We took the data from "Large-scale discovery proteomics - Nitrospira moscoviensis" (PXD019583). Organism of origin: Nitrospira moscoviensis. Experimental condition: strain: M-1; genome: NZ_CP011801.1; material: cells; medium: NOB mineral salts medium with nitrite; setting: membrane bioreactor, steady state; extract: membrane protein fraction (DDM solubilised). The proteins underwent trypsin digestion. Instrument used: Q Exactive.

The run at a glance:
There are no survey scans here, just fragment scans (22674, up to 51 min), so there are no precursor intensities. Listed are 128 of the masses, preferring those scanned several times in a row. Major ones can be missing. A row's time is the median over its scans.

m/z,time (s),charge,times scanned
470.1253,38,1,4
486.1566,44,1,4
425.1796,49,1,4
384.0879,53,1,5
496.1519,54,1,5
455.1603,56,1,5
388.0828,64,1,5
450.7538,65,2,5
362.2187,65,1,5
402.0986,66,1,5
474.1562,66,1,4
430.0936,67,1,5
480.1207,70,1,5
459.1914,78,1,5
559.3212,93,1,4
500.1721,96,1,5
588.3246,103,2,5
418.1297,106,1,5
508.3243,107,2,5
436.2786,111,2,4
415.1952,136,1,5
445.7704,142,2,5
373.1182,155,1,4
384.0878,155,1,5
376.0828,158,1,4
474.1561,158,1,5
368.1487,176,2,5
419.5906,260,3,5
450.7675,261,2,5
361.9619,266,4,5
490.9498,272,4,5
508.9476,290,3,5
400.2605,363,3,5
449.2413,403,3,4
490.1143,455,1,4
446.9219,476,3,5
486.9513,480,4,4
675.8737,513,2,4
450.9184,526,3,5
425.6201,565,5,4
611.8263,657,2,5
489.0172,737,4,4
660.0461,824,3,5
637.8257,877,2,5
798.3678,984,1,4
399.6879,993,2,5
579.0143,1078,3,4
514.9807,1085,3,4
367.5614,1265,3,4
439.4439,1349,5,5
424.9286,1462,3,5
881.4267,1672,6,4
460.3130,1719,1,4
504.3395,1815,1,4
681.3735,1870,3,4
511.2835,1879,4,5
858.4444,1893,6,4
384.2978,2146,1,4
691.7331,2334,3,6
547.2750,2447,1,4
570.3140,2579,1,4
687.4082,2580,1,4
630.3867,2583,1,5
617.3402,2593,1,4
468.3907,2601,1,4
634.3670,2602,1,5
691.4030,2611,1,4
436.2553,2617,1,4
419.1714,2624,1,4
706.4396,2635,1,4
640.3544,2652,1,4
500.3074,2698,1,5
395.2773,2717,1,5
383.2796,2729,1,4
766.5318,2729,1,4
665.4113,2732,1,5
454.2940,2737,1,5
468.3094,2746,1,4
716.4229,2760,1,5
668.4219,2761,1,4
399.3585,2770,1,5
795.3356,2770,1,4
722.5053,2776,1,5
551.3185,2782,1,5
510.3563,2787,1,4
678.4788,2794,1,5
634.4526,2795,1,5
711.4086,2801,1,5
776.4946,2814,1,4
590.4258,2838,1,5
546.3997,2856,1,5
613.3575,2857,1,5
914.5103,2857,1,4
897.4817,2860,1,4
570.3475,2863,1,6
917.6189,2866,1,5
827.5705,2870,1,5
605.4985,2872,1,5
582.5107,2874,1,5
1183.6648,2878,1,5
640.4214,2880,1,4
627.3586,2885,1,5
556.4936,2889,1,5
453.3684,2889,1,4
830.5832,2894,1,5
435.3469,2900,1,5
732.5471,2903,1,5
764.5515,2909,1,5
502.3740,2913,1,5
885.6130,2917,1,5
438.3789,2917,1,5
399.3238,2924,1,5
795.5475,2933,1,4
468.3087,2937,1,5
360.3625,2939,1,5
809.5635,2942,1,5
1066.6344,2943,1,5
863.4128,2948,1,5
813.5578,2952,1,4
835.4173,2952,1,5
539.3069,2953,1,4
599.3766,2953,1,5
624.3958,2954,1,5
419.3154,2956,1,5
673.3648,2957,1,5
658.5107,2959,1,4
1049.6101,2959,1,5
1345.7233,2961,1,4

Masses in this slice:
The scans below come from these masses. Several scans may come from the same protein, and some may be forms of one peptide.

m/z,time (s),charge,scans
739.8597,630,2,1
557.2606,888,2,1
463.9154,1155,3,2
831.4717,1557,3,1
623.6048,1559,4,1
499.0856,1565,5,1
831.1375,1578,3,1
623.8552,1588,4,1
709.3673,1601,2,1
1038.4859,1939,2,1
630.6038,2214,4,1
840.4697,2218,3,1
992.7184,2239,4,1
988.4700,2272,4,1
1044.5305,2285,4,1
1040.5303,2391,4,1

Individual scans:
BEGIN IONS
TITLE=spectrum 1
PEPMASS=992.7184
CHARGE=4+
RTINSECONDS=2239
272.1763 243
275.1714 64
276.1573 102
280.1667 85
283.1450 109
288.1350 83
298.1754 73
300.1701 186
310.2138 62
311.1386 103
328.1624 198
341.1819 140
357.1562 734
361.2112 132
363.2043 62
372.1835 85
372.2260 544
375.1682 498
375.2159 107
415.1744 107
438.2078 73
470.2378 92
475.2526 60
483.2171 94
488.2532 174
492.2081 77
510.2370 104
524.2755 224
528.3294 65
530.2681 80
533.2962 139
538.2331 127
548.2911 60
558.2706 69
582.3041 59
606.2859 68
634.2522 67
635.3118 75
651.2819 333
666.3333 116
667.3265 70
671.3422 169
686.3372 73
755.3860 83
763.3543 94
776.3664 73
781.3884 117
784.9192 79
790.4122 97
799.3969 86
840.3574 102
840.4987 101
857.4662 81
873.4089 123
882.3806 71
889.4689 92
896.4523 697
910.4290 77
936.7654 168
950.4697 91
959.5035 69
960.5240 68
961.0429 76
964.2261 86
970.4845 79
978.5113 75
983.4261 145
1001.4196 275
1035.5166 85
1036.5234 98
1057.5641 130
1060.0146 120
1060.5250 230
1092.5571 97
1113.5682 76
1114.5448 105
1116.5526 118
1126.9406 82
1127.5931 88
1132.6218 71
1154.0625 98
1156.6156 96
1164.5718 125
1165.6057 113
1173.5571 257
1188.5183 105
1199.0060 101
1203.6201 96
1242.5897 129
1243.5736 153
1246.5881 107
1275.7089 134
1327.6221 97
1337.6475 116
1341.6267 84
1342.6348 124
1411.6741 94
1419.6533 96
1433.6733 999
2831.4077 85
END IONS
Fragment assignments:
int NNV: 328.16
b(3)-H2O+: 357.16
y(3)+: 361.21
int FSK: 363.20
b(3)+: 375.17
int WNN: 415.17
b(4)-H2O+: 470.24
b(4)+: 488.25
y(4)+: 524.28
y(8)++: 530.27
int PYGGY: 538.23
int TWLF: 548.29
b(5)+: 635.31
int PQFYD: 651.28
y(5)+: 671.34
y(13)++: 781.39
y(6)+: 799.40
b(8)-H2O+: 889.47
y(7)+: 896.45
b(9)+: 1035.52
b(9)+ isotope: 1036.52
y(18)++: 1060.01
y(18)++ isotope: 1060.53
y(9)+: 1116.55
b(10)+: 1164.57
y(10)+: 1173.56
b(11)+: 1327.62
y(12)+: 1433.67
Peptide: STWLFSKGQEYM(ox)WWNNVETKPYGGYPQFYDVK via the M+3 peak
Probability: 0.90

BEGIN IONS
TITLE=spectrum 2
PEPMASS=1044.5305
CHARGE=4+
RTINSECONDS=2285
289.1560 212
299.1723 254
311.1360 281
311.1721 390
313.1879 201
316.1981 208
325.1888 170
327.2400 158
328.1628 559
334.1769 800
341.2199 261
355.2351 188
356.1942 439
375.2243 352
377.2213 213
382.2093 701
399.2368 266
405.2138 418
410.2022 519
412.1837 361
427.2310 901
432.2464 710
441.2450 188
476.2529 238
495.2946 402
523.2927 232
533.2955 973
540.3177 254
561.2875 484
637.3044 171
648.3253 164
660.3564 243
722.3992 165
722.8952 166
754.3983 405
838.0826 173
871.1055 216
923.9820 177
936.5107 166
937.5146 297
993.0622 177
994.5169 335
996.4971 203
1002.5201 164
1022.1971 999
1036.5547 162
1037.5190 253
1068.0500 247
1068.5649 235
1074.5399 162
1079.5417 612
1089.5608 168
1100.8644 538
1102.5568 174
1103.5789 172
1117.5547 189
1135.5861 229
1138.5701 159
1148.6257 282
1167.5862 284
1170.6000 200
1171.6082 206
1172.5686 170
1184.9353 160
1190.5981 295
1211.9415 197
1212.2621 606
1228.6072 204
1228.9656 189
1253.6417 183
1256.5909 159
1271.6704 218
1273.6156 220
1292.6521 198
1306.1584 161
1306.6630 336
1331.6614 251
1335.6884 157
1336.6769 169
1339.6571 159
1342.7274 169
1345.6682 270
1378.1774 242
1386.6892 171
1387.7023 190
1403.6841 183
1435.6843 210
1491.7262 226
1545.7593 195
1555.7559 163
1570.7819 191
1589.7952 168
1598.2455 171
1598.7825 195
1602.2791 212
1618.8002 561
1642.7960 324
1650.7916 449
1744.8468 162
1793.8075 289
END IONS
Fragment assignments:
int AAIG: 313.19
int GQAA: 328.16
int IGY: 334.18
b(4)+: 356.19
y(3)+: 375.22
a(5)+: 399.24
int AIGY: 405.21
b(5)-NH3+: 410.20
b(5)+: 427.23
y(4)+: 432.25
b(6)-NH3+: 523.29
b(6)+: 540.32
y(5)+: 561.29
y(6)+: 660.36
y(14)-CH4SO++: 722.40
y(14)-CH4SO++ isotope: 722.90
y(14)++: 754.40
y(25)+++: 996.50
y(28)+++: 1100.86
y(29)+++: 1138.57
y(31)+++: 1211.94
y(12)+: 1335.69
y(35)+++: 1339.66
y(13)-CH4SO+: 1342.73
y(27)++: 1602.28
y(28)-CH4SO++: 1618.80
y(28)++: 1650.79
Peptide: VGQAAIGYIPTDQEWRFVNIYEDTATSM(ox)RALVEGIDK via the M+2 peak
Probability: 0.90

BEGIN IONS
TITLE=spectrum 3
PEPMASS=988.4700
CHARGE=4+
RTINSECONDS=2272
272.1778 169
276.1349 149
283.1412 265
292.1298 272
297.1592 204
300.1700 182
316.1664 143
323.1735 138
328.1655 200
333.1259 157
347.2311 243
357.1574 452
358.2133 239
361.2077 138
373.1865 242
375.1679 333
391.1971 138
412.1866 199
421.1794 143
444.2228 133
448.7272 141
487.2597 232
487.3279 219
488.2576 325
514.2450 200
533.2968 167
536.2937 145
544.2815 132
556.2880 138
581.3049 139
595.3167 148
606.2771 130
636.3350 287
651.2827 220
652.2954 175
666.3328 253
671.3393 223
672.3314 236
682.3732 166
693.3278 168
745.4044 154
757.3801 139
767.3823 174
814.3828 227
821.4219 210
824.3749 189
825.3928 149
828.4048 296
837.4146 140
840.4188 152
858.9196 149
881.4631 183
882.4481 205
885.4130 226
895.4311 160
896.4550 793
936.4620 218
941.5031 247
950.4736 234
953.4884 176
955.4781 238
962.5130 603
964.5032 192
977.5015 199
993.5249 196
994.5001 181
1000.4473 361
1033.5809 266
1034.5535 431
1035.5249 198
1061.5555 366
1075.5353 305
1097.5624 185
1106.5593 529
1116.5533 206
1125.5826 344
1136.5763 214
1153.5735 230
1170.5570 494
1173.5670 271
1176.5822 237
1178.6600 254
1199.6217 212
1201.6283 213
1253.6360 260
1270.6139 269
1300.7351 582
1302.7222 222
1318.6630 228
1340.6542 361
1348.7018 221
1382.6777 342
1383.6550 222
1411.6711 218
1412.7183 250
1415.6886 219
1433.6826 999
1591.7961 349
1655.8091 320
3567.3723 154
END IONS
Fragment assignments:
b(3)-H2O+: 357.16
y(3)+: 361.21
b(3)+: 375.17
y(6)-H2O++: 391.20
y(7)++: 448.73
b(4)+: 488.26
y(5)+: 671.34
y(7)+: 896.46
b(9)+: 1035.52
y(9)+: 1116.55
y(10)+: 1173.57
y(12)-H2O+: 1415.69
y(12)+: 1433.68
Peptide: STWLFSKGQEYMWWNNVETKPYGGYPQFYDVK via the M+2 peak
Probability: 0.80
Close rivals: STWLFSKGQEYMWWNN(deam)VETKPYGGYPQFYDVK via the M+1 peak, 0.05
Deamidation and a 13C precursor both add about 1 Da.

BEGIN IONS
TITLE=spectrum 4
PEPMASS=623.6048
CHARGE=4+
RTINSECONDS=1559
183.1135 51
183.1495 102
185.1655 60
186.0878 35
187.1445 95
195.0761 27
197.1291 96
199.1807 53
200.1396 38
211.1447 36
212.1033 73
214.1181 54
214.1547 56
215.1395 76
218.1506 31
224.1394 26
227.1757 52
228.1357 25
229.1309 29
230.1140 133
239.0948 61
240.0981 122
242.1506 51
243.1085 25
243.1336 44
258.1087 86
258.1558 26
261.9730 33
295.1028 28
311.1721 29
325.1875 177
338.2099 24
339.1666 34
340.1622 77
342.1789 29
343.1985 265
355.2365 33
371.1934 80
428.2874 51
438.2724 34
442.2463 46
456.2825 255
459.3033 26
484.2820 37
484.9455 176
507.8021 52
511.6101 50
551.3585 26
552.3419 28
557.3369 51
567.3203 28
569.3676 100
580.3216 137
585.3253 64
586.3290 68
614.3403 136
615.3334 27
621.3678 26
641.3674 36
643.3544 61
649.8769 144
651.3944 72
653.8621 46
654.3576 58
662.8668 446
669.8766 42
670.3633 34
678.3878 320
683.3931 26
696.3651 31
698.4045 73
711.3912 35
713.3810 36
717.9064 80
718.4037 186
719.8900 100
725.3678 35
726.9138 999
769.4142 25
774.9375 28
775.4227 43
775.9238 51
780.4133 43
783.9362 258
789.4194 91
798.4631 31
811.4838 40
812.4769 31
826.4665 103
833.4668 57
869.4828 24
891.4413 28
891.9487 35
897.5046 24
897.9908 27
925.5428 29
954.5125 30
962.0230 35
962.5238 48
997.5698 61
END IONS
Fragment assignments:
int GQ: 186.09
a(2)+: 187.14
b(2)-H2O+: 197.13
int LI-CO: 199.18
int QV-CO: 200.14
int NP: 212.10
int VN: 214.12
int QL-CO: 214.15
b(2)+: 215.14
int LI: 227.18
int QV: 228.14
int TQ: 230.11
int EQ-H2O: 240.10
int QL: 242.15
int GGQ: 243.11
int IE: 243.13
int EQ: 258.11
int VNP: 311.17
b(3)-H2O+: 325.19
int PGGQ: 340.16
int QVN: 342.18
b(3)+: 343.20
int QLI: 355.24
int IEQ: 371.19
a(4)+: 428.29
b(4)-H2O+: 438.27
b(4)+: 456.28
y(4)+: 459.30
y(13)+++: 484.95
y(8)++: 507.80
b(5)-H2O+: 551.36
b(5)-NH3+: 552.34
y(9)++: 557.34
b(5)+: 569.37
y(10)++: 621.37
y(11)-NH3++: 641.37
y(11)++: 649.88
y(12)-NH3++: 669.88
y(12)++: 678.39
b(6)+: 698.40
y(13)-NH3++: 718.40
y(13)++: 726.91
y(14)-NH3++: 775.42
y(14)-NH3++ isotope: 775.92
y(14)++: 783.94
y(7)-NH3+: 811.48
b(7)+: 826.47
y(15)++: 833.47
y(16)++: 897.50
b(8)+: 925.54
y(17)++: 962.02
y(17)++ isotope: 962.52
y(8)-NH3+: 997.57
Peptide: ITQLIEQVNPGGQVWNVRVGRK
Probability: 0.99

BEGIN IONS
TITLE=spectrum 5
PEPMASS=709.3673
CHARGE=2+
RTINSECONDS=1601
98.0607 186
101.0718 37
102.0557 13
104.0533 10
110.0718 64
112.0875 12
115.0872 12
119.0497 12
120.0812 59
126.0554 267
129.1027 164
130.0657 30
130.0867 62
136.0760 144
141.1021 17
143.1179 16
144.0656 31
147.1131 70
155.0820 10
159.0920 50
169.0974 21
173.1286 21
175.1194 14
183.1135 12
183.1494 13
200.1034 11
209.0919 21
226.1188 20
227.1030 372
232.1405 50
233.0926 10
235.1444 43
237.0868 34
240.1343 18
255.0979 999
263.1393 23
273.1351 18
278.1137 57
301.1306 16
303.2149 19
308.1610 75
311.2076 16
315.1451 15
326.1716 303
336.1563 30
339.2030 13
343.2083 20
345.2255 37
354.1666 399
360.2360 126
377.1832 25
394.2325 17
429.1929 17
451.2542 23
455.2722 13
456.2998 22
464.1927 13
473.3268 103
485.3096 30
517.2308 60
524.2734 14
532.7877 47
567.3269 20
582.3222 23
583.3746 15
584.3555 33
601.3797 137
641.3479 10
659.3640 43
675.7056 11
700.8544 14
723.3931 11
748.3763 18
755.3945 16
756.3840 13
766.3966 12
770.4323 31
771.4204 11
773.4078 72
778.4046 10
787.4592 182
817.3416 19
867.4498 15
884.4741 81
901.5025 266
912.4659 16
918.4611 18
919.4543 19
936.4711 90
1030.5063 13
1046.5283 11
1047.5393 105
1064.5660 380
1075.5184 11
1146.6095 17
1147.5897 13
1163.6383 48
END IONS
Fragment assignments:
a(1)+: 98.06
immonium Q: 101.07
immonium E: 102.06
immonium R-NH3: 112.09
b(1)+: 126.06
y(1)-H2O+: 129.10
y(1)-NH3+: 130.09
immonium Y: 136.08
y(1)+: 147.11
immonium W: 159.09
a(2)+: 227.10
int VY-CO: 235.14
b(2)-H2O+: 237.09
b(2)+: 255.10
int VY: 263.14
int NW-CO: 273.14
int YN: 278.11
int NW: 301.13
y(2)+: 303.21
int WQ: 315.15
a(3)+: 326.17
b(3)-H2O+: 336.16
y(3)-NH3+: 343.21
b(3)+: 354.17
y(3)+: 360.24
int VYN: 377.18
y(6)++: 394.23
y(7)++: 451.25
int QLGR: 455.27
int YNW: 464.19
b(4)+: 517.23
y(8)-NH3++: 524.27
y(8)++: 532.79
y(9)++: 582.32
y(5)-NH3+: 584.36
y(5)+: 601.38
precursor-NH3++: 700.85
y(6)-NH3+: 770.43
y(6)+: 787.46
y(7)-NH3+: 884.47
y(7)+: 901.50
y(8)-NH3+: 1047.54
y(8)+: 1064.57
y(9)-NH3+: 1146.61
y(9)+: 1163.64
Peptide: (fo)-PEVYNWQLGRK
Probability: 0.85

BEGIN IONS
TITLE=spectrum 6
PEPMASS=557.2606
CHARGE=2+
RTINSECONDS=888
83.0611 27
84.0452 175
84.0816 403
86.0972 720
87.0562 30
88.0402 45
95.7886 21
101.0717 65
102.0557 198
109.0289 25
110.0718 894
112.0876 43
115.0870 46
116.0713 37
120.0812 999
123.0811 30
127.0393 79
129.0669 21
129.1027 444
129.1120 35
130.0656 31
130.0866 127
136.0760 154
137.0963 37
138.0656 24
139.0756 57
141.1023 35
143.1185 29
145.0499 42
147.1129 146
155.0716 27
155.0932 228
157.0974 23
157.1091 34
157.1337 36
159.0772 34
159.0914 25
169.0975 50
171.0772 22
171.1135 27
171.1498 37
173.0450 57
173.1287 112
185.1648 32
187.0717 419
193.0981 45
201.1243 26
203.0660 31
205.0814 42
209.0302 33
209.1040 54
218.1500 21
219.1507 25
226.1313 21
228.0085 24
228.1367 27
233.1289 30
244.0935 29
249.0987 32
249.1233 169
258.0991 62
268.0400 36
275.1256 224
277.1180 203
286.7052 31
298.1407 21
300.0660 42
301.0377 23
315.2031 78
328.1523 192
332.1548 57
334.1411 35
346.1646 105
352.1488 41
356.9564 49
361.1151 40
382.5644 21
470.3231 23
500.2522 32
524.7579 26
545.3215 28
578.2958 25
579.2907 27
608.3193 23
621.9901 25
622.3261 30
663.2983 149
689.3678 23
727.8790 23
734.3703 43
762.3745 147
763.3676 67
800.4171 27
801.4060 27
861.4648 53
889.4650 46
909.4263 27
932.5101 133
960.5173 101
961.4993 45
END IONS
Fragment assignments:
immonium E-H2O: 84.05
immonium E: 102.06
immonium H: 110.07
immonium F: 120.08
immonium Y: 136.08
y(2)-H2O+: 187.07
y(2)+: 205.08
b(2)+: 275.13
b(3)-H2O+: 328.15
b(6)++: 332.15
y(3)-H2O+: 334.14
b(3)+: 346.16
y(3)+: 352.15
b(6)+: 663.30
a(7)+: 734.37
b(7)+: 762.37
b(8)+: 909.43
Peptide: HHAPYGVFEG
Probability: 0.95

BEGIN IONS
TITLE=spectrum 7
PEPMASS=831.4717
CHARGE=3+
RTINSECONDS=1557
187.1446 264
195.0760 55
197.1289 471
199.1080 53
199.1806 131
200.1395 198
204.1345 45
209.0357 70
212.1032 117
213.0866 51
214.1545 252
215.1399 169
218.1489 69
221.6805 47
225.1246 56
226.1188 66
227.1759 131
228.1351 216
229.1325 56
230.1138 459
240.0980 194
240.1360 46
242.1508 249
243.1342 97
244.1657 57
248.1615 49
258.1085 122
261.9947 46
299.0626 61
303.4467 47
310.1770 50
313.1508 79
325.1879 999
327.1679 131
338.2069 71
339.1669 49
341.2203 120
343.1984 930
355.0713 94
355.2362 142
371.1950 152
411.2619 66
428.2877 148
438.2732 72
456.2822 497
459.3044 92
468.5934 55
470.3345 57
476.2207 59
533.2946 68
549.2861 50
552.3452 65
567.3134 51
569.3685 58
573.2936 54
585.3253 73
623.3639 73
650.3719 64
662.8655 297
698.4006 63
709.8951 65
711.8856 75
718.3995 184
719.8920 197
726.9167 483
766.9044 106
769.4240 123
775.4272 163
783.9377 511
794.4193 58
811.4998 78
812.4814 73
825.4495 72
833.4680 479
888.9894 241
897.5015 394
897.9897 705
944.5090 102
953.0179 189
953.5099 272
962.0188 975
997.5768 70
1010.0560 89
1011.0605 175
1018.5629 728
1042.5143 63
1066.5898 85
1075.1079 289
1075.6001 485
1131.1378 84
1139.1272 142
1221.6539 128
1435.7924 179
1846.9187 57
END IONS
Fragment assignments:
a(2)+: 187.14
b(2)-H2O+: 197.13
int LI-CO: 199.18
int QV-CO: 200.14
int NP: 212.10
int QL-CO: 214.15
b(2)+: 215.14
int IE-H2O: 225.12
int LI: 227.18
int QV: 228.14
int TQ: 230.11
int EQ-H2O: 240.10
int QL: 242.15
int IE: 243.13
int EQ: 258.11
b(3)-H2O+: 325.19
b(3)+: 343.20
int QLI: 355.24
int IEQ: 371.20
a(4)+: 428.29
b(4)-H2O+: 438.27
b(4)+: 456.28
y(4)+: 459.30
b(5)-NH3+: 552.35
b(5)+: 569.37
b(6)+: 698.40
y(13)-NH3++: 718.40
y(13)++: 726.92
y(14)-NH3++: 775.43
y(14)++: 783.94
y(7)-NH3+: 811.50
precursor-NH3+++: 825.45
y(15)++: 833.47
y(16)-NH3++: 888.99
y(16)++: 897.50
y(17)-H2O++: 953.02
y(17)-NH3++: 953.51
y(17)++: 962.02
y(8)-NH3+: 997.58
y(18)-NH3++: 1010.06
y(18)++: 1018.56
b(19)++: 1066.59
y(19)++: 1075.11
y(19)++ isotope: 1075.60
y(20)++: 1139.13
y(13)-NH3+: 1435.79
Peptide: ITQLIEQVNPGGQVWNVRVGRK via the M+1 peak
Probability: 0.90

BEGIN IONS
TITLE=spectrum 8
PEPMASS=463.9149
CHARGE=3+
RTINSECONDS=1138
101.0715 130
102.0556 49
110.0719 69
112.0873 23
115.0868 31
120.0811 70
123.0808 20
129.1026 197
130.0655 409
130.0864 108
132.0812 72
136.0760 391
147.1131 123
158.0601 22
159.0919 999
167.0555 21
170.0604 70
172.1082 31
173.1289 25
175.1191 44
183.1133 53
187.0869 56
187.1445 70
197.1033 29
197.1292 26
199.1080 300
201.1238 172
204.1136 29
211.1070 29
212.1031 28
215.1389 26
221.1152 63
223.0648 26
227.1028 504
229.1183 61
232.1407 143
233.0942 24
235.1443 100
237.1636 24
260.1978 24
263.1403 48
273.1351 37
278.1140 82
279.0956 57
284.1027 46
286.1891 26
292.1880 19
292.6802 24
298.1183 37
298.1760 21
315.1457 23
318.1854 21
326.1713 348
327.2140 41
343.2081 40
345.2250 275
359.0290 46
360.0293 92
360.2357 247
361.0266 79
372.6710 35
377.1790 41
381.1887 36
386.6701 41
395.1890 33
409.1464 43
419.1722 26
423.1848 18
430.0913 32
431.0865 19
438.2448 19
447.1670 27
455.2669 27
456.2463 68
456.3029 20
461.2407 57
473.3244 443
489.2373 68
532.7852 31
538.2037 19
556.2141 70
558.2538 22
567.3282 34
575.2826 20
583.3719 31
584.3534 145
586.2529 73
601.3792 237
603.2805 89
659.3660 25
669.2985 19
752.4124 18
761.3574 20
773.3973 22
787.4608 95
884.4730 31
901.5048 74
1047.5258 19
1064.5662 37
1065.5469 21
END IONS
Against scan 5, the neutral mass is about 28.00 Da lighter. Recurring here: that scan's y(1)+, y(3)+, y(5)+, y(6)+, y(7)+, y(8)+ and y(8)++. Moved by the same mass: scan 5's b(2)+ to 227.10, b(3)+ to 326.17, b(4)+ to 489.24.
Fragment assignments:
immonium Q: 101.07
immonium E: 102.06
immonium R-NH3: 112.09
y(1)-H2O+: 129.10
y(1)-NH3+: 130.09
immonium Y: 136.08
y(1)+: 147.11
immonium W: 159.09
y(3)-NH3++: 172.11
a(2)+: 199.11
int EV-CO: 201.12
int EV-H2O: 211.11
b(2)+: 227.10
int EV: 229.12
int VY-CO: 235.14
y(4)++: 237.16
int VY: 263.14
int YN: 278.11
y(2)-NH3+: 286.19
y(5)-NH3++: 292.68
a(3)+: 298.18
int WQ: 315.15
b(3)+: 326.17
int LGR: 327.21
y(3)-NH3+: 343.21
y(3)+: 360.24
a(4)+: 461.24
y(4)+: 473.32
b(4)+: 489.24
y(8)++: 532.79
a(5)+: 575.28
y(5)-NH3+: 584.35
b(5)-NH3+: 586.25
y(5)+: 601.38
b(5)+: 603.28
y(6)+: 787.46
y(7)-NH3+: 884.47
y(7)+: 901.50
y(8)+: 1064.57
Peptide: PEVYNWQLGRK
Probability: 0.99

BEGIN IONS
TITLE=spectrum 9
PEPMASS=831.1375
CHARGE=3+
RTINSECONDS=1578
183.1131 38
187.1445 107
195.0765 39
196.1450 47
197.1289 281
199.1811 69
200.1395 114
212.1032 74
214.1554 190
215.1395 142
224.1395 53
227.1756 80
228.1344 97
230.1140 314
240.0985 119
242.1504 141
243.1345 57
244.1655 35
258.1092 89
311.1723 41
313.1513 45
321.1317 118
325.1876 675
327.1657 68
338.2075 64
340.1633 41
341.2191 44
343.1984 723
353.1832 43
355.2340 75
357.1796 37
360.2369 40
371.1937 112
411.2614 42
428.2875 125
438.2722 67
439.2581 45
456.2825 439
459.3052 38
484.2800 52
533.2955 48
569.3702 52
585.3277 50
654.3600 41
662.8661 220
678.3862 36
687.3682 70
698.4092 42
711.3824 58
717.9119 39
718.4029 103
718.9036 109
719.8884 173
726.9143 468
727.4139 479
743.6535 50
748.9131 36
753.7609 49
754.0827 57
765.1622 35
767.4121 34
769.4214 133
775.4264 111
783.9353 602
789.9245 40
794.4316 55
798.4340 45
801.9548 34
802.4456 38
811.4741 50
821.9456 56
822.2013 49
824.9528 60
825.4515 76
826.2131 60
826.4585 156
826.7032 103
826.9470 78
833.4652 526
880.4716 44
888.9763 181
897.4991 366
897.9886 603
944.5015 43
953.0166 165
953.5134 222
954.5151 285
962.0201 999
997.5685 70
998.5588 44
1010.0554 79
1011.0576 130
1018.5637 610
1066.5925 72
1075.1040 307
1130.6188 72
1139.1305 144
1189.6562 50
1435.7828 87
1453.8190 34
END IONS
The same neutral mass as scan 4, at another charge and at about the same time. Shared peaks include that scan's b(6)+, y(4)+, y(12)++, y(13)++, y(14)++, y(15)++, y(16)++ and y(17)++.
Fragment assignments:
a(2)+: 187.14
b(2)-H2O+: 197.13
int LI-CO: 199.18
int QV-CO: 200.14
int NP: 212.10
int QL-CO: 214.16
b(2)+: 215.14
int LI: 227.18
int QV: 228.13
int TQ: 230.11
int EQ-H2O: 240.10
int QL: 242.15
int IE: 243.13
int EQ: 258.11
int VNP: 311.17
b(3)-H2O+: 325.19
int PGGQ: 340.16
b(3)+: 343.20
int IEQ-H2O: 353.18
int QLI: 355.23
int EQV: 357.18
y(3)+: 360.24
int IEQ: 371.19
a(4)+: 428.29
b(4)-H2O+: 438.27
b(4)-NH3+: 439.26
b(4)+: 456.28
y(4)+: 459.31
int QLIE: 484.28
b(5)+: 569.37
y(12)++: 678.39
b(6)+: 698.41
y(13)-NH3++: 718.40
y(13)-NH3++ isotope: 718.90
y(13)++: 726.91
y(13)++ isotope: 727.41
y(14)-NH3++: 775.43
y(14)++: 783.94
y(15)-NH3++: 824.95
y(15)-NH3++ isotope: 825.45
y(15)++: 833.47
y(16)++: 897.50
y(17)-H2O++: 953.02
y(17)-NH3++: 953.51
y(17)++: 962.02
y(8)-NH3+: 997.57
y(18)-NH3++: 1010.06
y(18)++: 1018.56
b(19)++: 1066.59
y(19)++: 1075.10
y(20)-NH3++: 1130.62
y(20)++: 1139.13
y(21)++: 1189.66
y(13)-NH3+: 1435.78
Peptide: ITQLIEQVNPGGQVWNVRVGRK
Probability: 0.99

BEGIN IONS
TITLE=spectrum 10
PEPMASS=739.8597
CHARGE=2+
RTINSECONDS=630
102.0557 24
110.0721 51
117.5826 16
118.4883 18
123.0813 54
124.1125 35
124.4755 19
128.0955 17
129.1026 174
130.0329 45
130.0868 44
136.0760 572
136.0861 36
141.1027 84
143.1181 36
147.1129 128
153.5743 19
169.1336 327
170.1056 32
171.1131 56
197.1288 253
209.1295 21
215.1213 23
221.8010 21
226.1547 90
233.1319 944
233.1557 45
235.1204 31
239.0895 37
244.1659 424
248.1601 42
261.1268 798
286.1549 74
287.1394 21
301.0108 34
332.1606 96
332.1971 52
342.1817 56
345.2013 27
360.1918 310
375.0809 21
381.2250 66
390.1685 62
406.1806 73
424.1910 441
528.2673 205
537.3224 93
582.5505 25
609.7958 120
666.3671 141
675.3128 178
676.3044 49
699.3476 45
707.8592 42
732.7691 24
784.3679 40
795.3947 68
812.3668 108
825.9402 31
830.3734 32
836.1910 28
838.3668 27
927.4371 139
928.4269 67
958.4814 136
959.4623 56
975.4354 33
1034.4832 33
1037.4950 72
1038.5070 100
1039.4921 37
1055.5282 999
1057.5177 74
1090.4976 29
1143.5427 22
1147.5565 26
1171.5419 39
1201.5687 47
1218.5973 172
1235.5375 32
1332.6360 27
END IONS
Fragment assignments:
immonium E: 102.06
immonium H: 110.07
y(1)-H2O+: 129.10
y(1)-NH3+: 130.09
immonium Y: 136.08
y(1)+: 147.11
b(2)-CH4SO+: 197.13
y(2)-H2O+: 226.15
a(2)+: 233.13
int HP: 235.12
y(2)+: 244.17
b(2)+: 261.13
b(3)-CH4SO+: 360.19
y(3)+: 381.23
int PYE: 390.17
b(3)-H2O+: 406.18
b(3)+: 424.19
y(8)++: 528.27
y(4)+: 537.32
y(9)++: 609.80
y(5)+: 666.37
int PYEER: 675.31
precursor-CH4SO++: 707.86
int PYEERH: 812.37
y(7)+: 958.48
y(8)-NH3+: 1038.51
y(8)+: 1055.53
y(9)-NH3+: 1201.57
y(9)+: 1218.60
Peptide: M(ox)LYPYEERHPK
Probability: 0.99

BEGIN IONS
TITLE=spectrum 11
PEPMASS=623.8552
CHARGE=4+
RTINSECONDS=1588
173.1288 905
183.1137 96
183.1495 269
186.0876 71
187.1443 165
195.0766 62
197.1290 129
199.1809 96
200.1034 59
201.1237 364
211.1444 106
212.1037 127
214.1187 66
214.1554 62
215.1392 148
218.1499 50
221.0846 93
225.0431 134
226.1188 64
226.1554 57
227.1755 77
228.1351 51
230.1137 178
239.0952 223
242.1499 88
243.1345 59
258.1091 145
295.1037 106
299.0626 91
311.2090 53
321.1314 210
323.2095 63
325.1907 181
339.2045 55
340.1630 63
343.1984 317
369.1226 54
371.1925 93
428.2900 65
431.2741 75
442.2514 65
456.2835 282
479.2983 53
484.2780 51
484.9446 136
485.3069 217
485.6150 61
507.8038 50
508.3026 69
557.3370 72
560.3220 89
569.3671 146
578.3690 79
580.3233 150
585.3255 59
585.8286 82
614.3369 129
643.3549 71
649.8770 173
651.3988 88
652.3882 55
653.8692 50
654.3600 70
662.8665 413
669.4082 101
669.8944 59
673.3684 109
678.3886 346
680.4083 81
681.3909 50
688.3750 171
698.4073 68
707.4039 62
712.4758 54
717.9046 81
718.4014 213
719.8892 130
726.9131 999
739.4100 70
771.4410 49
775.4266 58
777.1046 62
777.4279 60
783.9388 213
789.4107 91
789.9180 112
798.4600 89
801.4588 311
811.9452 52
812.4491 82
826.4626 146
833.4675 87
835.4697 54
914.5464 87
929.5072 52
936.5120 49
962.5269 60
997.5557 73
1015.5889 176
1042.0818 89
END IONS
Fragment assignments:
a(2)+: 187.14
b(2)-H2O+: 197.13
int PGG: 212.10
b(2)+: 215.14
b(3)-H2O+: 325.19
int PGGQ: 340.16
b(3)+: 343.20
int IEQ: 371.19
a(4)+: 428.29
b(4)+: 456.28
int QLIE: 484.28
y(13)+++: 484.94
y(8)++: 507.80
y(8)++ isotope: 508.30
y(9)++: 557.34
b(5)+: 569.37
y(11)++: 649.88
y(12)++: 678.39
b(6)-NH3+: 681.39
b(6)+: 698.41
y(13)-NH3++: 718.40
y(13)++: 726.91
y(14)-NH3++: 775.43
y(14)++: 783.94
b(7)+: 826.46
y(15)++: 833.47
Peptide: ITQLIEQVNPGGQVWNVRVGRK via the M+1 peak
Probability: 0.98

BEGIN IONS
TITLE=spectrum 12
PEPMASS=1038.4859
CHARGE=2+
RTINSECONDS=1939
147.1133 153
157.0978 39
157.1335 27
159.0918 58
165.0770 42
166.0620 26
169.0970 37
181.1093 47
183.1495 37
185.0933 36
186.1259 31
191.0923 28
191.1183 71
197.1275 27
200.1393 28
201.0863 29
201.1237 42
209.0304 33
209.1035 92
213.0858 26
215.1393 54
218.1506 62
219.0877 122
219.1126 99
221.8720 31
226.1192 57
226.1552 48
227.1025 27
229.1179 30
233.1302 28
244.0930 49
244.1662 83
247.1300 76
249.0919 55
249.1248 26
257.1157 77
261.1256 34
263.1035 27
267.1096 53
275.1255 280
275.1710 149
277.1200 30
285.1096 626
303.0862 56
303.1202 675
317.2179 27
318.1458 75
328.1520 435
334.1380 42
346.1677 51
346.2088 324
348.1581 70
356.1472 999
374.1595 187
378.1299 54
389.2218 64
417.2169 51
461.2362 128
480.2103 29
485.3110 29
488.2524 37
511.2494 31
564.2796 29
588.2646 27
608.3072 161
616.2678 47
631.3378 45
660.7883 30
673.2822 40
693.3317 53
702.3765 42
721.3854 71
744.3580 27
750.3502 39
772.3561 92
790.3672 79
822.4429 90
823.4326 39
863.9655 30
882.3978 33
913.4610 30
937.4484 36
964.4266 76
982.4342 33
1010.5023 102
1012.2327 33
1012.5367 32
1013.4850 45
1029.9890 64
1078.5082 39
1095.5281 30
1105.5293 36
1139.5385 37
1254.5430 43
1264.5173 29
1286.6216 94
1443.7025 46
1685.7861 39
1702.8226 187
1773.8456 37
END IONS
Fragment assignments:
y(1)+: 147.11
int GV: 157.10
b(1)+: 166.06
int AP: 169.10
int HA-CO: 181.11
int TI-H2O: 197.13
y(2)-H2O+: 200.14
y(2)-NH3+: 201.12
int HA: 209.10
int TI: 215.14
y(2)+: 218.15
int PY-CO: 233.13
int DAG: 244.09
int FE-CO: 249.12
int PY: 261.13
int FD: 263.10
a(2)+: 275.13
y(3)+: 275.17
int FE: 277.12
b(2)-H2O+: 285.11
b(2)+: 303.12
int PYG: 318.15
a(3)+: 346.17
y(4)+: 346.21
b(3)-H2O+: 356.15
b(3)+: 374.16
int PYGV: 417.22
y(5)+: 461.24
int PYGVF: 564.28
y(6)+: 608.31
b(5)-H2O+: 616.27
b(6)-H2O+: 673.28
int PYGVFE: 693.33
y(7)+: 721.39
b(7)-H2O+: 772.36
b(7)+: 790.37
y(8)+: 822.44
b(8)+: 937.45
y(10)+: 1010.50
precursor-NH3++: 1029.99
y(11)+: 1139.54
b(11)+: 1254.54
y(12)+: 1286.62
y(16)-NH3+: 1685.79
y(16)+: 1702.82
y(17)+: 1773.85
Peptide: (fo)-HHAPYGVFEGMTIFDAGAK
Probability: 0.90

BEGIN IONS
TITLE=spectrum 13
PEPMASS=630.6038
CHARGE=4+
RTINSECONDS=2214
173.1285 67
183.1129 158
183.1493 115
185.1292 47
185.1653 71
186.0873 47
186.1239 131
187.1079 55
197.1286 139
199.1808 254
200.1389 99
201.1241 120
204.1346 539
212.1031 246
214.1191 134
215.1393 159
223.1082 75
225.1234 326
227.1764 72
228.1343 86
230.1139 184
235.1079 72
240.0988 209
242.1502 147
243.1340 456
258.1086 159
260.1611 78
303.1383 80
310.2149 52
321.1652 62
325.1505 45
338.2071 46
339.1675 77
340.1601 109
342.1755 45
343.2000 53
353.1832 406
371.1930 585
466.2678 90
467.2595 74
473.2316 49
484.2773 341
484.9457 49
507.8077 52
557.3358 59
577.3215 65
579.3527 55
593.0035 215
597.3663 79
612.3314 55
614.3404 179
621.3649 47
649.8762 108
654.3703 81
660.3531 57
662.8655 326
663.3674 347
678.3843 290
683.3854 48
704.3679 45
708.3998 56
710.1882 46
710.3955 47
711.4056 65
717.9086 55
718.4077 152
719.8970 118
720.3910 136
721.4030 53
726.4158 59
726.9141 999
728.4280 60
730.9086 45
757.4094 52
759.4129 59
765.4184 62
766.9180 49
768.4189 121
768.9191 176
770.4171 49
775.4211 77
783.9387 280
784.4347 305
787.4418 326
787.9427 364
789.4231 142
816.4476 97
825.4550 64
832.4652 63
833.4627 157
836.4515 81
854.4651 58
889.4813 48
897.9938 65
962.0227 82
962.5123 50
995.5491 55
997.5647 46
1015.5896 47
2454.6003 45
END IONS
Relative to scan 9, the neutral mass is about 28.00 Da heavier. The peaks in common include that scan's y(12)++, y(13)++, y(14)++, y(15)++ and y(17)++. Shifted by that mass: that scan's b(2)+ to 243.13, b(3)+ to 371.19, b(4)+ to 484.28, b(5)+ to 597.37.
Fragment assignments:
int PGG: 212.10
a(2)+: 215.14
b(2)-H2O+: 225.12
b(2)+: 243.13
int PGGQ: 340.16
int QVN: 342.18
a(3)+: 343.20
b(3)-H2O+: 353.18
b(3)+: 371.19
b(4)-H2O+: 466.27
b(4)+: 484.28
y(13)+++: 484.95
y(8)++: 507.81
y(9)++: 557.34
b(5)-H2O+: 579.35
b(5)+: 597.37
y(10)++: 621.36
y(11)++: 649.88
y(12)++: 678.38
b(6)-H2O+: 708.40
y(13)-NH3++: 718.41
y(13)++: 726.91
y(14)-NH3++: 775.42
y(14)++: 783.94
y(14)++ isotope: 784.43
y(15)++: 833.46
b(7)-H2O+: 836.45
b(7)+: 854.47
y(17)++: 962.02
y(8)-NH3+: 997.56
Peptide: (fo)-ITQLIEQVNPGGQVWNVRVGRK
Probability: 0.70
Close rivals: IT(fo)QLIEQVNPGGQVWNVRVGRK, 0.05
Localization is not certain.

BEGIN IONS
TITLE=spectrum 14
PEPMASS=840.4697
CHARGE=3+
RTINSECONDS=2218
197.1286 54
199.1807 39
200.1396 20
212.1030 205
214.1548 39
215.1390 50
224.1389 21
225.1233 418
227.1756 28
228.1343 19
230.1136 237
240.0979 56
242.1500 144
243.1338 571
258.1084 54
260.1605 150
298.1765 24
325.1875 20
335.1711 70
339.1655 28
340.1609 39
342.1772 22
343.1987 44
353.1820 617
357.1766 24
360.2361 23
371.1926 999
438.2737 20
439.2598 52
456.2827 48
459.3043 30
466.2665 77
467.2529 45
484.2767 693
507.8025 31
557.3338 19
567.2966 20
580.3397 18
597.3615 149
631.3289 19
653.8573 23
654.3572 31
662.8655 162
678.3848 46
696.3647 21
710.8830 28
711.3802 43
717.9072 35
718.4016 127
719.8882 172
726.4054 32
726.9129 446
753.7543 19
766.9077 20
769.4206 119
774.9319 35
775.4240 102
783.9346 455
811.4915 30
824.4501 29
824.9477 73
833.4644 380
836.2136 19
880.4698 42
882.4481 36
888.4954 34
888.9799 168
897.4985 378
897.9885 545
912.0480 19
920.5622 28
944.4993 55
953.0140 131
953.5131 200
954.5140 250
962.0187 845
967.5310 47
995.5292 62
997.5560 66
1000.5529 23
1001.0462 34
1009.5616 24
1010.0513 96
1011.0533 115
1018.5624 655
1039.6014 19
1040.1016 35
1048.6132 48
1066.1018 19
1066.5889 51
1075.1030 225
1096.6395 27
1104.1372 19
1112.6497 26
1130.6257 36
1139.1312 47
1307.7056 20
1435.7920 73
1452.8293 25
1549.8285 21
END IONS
Against scan 9, the neutral mass is about 28.00 Da heavier. Shared peaks include scan 9's y(13)++, y(14)++, y(15)++, y(16)++, y(17)++, y(18)++, y(19)++ and y(20)++. Shifted by that mass: that scan's b(2)+ to 243.13, b(3)+ to 371.19, b(4)+ to 484.28, b(5)+ to 597.36, b(6)+ to 726.41.
Fragment assignments:
int LI-CO: 199.18
int QV-CO: 200.14
int NP: 212.10
int QL-CO: 214.15
a(2)+: 215.14
b(2)-H2O+: 225.12
int LI: 227.18
int QV: 228.13
int TQ: 230.11
int EQ-H2O: 240.10
int QL: 242.15
b(2)+: 243.13
int EQ: 258.11
int EQV-H2O: 339.17
int PGGQ: 340.16
int QVN: 342.18
a(3)+: 343.20
b(3)-H2O+: 353.18
int EQV: 357.18
y(3)+: 360.24
b(3)+: 371.19
a(4)+: 456.28
y(4)+: 459.30
b(4)-H2O+: 466.27
b(4)-NH3+: 467.25
b(4)+: 484.28
y(8)++: 507.80
y(9)++: 557.33
b(5)-NH3+: 580.34
b(5)+: 597.36
y(12)++: 678.38
y(13)-NH3++: 718.40
b(6)+: 726.41
y(13)++: 726.91
y(14)-NH3++: 775.42
y(14)++: 783.93
y(7)-NH3+: 811.49
y(15)-NH3++: 824.95
y(15)++: 833.46
y(16)-NH3++: 888.98
y(16)++: 897.50
y(17)-H2O++: 953.01
y(17)-H2O++ isotope: 953.51
y(17)++: 962.02
y(18)-H2O++: 1009.56
y(18)-NH3++: 1010.05
y(18)++: 1018.56
y(19)-H2O++: 1066.10
y(19)-NH3++: 1066.59
y(19)++: 1075.10
y(9)-NH3+: 1096.64
y(20)-NH3++: 1130.63
y(20)++: 1139.13
y(13)-NH3+: 1435.79
y(13)+: 1452.83
y(14)-NH3+: 1549.83
Peptide: (fo)-ITQLIEQVNPGGQVWNVRVGRK
Probability: 0.85

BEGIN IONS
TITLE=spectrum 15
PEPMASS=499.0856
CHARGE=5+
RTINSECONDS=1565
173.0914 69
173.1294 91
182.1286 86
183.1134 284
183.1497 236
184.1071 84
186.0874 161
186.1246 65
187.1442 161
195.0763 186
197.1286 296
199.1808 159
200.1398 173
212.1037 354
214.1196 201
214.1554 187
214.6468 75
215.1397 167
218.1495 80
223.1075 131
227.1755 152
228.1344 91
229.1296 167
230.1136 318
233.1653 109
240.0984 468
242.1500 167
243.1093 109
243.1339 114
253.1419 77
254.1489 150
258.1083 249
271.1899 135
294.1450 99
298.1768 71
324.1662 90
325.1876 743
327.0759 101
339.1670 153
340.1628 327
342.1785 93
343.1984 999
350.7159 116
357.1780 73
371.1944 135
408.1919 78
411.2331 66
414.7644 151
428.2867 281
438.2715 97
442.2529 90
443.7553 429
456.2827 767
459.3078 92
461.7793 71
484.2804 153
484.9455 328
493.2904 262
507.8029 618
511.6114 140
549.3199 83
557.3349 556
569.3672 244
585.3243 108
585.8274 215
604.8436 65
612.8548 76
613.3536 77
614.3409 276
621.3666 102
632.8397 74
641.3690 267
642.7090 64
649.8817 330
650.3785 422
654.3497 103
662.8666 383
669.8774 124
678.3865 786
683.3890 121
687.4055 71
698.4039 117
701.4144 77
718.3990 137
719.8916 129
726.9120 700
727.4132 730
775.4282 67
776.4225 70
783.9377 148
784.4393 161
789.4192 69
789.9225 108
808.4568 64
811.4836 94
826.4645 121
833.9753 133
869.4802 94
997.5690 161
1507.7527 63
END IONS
Same neutral mass as scan 9, in a different charge state and at about the same time. Shared peaks include that scan's b(3)+, b(4)+, b(5)+, b(6)+, y(4)+, y(12)++, y(13)++ and y(14)++.
Fragment assignments:
int NP-CO: 184.11
int GQ: 186.09
int VN-CO: 186.12
a(2)+: 187.14
b(2)-H2O+: 197.13
int LI-CO: 199.18
int QV-CO: 200.14
int NP: 212.10
int VN: 214.12
int QL-CO: 214.16
b(2)+: 215.14
int LI: 227.18
int QV: 228.13
int TQ: 230.11
int EQ-H2O: 240.10
int QL: 242.15
int GGQ: 243.11
int IE: 243.13
int EQ: 258.11
b(3)-H2O+: 325.19
int EQV-H2O: 339.17
int PGGQ: 340.16
int QVN: 342.18
b(3)+: 343.20
int EQV: 357.18
int IEQ: 371.19
y(7)++: 414.76
a(4)+: 428.29
b(4)-H2O+: 438.27
b(4)+: 456.28
y(4)+: 459.31
int QLIE: 484.28
y(13)+++: 484.95
y(8)++: 507.80
y(9)++: 557.33
b(5)+: 569.37
y(10)-NH3++: 612.85
y(10)-NH3++ isotope: 613.35
y(10)++: 621.37
y(11)-NH3++: 641.37
y(11)++: 649.88
y(11)++ isotope: 650.38
y(12)-NH3++: 669.88
y(12)++: 678.39
b(6)+: 698.40
y(13)-NH3++: 718.40
y(13)++: 726.91
y(13)++ isotope: 727.41
y(14)-NH3++: 775.43
y(14)++: 783.94
y(14)++ isotope: 784.44
b(7)-H2O+: 808.46
y(7)-NH3+: 811.48
b(7)+: 826.46
y(8)-NH3+: 997.57
Peptide: ITQLIEQVNPGGQVWNVRVGRK
Probability: 0.99

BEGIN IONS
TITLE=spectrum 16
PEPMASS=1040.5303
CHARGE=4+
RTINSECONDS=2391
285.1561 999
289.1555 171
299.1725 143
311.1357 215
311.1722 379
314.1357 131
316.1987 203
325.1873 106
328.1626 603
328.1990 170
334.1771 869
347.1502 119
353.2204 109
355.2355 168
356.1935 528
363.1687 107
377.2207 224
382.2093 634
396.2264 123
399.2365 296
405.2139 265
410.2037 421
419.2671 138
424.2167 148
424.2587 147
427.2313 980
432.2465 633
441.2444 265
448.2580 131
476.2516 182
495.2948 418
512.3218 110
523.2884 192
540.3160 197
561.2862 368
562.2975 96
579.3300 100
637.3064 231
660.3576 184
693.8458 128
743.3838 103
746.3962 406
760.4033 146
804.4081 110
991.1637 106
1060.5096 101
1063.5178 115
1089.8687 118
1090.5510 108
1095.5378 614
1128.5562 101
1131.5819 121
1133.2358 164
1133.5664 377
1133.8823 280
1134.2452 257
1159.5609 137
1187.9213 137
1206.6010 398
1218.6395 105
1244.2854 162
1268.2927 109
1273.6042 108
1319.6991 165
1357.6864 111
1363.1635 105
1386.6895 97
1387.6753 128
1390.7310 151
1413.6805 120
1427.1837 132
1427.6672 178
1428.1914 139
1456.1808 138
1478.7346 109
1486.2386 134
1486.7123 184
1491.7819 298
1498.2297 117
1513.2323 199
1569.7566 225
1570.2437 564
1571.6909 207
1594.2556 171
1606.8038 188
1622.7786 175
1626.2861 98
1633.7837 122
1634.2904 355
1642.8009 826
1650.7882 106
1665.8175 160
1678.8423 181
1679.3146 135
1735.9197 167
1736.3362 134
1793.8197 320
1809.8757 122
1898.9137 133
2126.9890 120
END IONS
Fragment assignments:
b(3)+: 285.16
int PTD: 314.14
int GQAA: 328.16
a(4)+: 328.20
int IGY: 334.18
b(4)+: 356.19
a(5)+: 399.24
int AIGY: 405.21
b(5)-NH3+: 410.20
b(5)+: 427.23
y(4)+: 432.25
a(6)+: 512.32
b(6)-NH3+: 523.29
b(6)+: 540.32
y(5)+: 561.29
b(7)-H2O+: 579.33
y(6)+: 660.36
b(8)-NH3+: 743.38
y(14)++: 746.40
b(8)+: 760.40
y(25)+++: 991.16
y(19)++: 1063.52
y(28)+++: 1095.54
y(29)+++: 1133.24
y(29)+++ isotope: 1133.57
y(31)+++: 1206.60
y(11)+: 1218.64
y(32)+++: 1244.29
y(12)+: 1319.70
y(23)++: 1357.69
y(13)+: 1390.73
y(24)-NH3++: 1413.68
y(25)++: 1486.24
y(14)+: 1491.78
b(28)-H2O++: 1570.24
y(27)++: 1594.26
y(15)+: 1606.80
y(28)-H2O++: 1633.78
y(28)-NH3++: 1634.29
y(28)++: 1642.80
y(17)+: 1898.91
Peptide: VGQAAIGYIPTDQEWRFVNIYEDTATSMRALVEGIDK via the M+2 peak
Probability: 0.99

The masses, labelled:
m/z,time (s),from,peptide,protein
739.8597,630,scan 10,M(ox)LYPYEERHPK,"Putative Nitrite oxidoreductase, beta subunit (A0A0K2GJX9)"
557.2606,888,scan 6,HHAPYGVFEG,"Putative Nitrite oxidoreductase, beta subunit (A0A0K2GJX9)"
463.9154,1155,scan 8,PEVYNWQLGRK,"Putative Nitrite oxidoreductase, beta subunit (A0A0K2GJX9)"
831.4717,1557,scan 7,ITQLIEQVNPGGQVWNVRVGRK via the M+1 peak,"Putative Nitrite oxidoreductase, beta subunit (A0A0K2GJX9)"
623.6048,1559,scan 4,ITQLIEQVNPGGQVWNVRVGRK,"Putative Nitrite oxidoreductase, beta subunit (A0A0K2GJX9)"
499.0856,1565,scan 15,ITQLIEQVNPGGQVWNVRVGRK,"Putative Nitrite oxidoreductase, beta subunit (A0A0K2GJX9)"
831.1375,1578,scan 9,ITQLIEQVNPGGQVWNVRVGRK,"Putative Nitrite oxidoreductase, beta subunit (A0A0K2GJX9)"
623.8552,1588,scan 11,ITQLIEQVNPGGQVWNVRVGRK via the M+1 peak,"Putative Nitrite oxidoreductase, beta subunit (A0A0K2GJX9)"
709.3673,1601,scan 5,(fo)-PEVYNWQLGRK,"Putative Nitrite oxidoreductase, beta subunit (A0A0K2GJX9)"
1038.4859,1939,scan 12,(fo)-HHAPYGVFEGMTIFDAGAK,"Putative Nitrite oxidoreductase, beta subunit (A0A0K2GJX9)"
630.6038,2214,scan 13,(fo)-ITQLIEQVNPGGQVWNVRVGRK (uncertain),"Putative Nitrite oxidoreductase, beta subunit (A0A0K2GJX9), if the peptide is right"
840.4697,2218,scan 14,(fo)-ITQLIEQVNPGGQVWNVRVGRK,"Putative Nitrite oxidoreductase, beta subunit (A0A0K2GJX9)"
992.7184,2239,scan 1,STWLFSKGQEYM(ox)WWNNVETKPYGGYPQFYDVK via the M+3 peak,"Putative Nitrite oxidoreductase, beta subunit (A0A0K2GJX9)"
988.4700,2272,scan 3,STWLFSKGQEYMWWNNVETKPYGGYPQFYDVK via the M+2 peak (uncertain),"Putative Nitrite oxidoreductase, beta subunit (A0A0K2GJX9)"
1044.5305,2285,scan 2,VGQAAIGYIPTDQEWRFVNIYEDTATSM(ox)RALVEGIDK via the M+2 peak,"Putative Nitrite oxidoreductase, beta subunit (A0A0K2GJX9)"
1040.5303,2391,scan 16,VGQAAIGYIPTDQEWRFVNIYEDTATSMRALVEGIDK via the M+2 peak,"Putative Nitrite oxidoreductase, beta subunit (A0A0K2GJX9)"

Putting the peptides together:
- Scans 1, 2, 3, 4, 5, 6, 7, 8, 9, 10, 11, 12, 14, 15 and 16: 7 peptides of Putative Nitrite oxidoreductase, beta subunit (NITMOv2_4533, A0A0K2GJX9). These scans cover residues 2-23 and 47-156 of its 429 residues. Scan 13 may belong here too.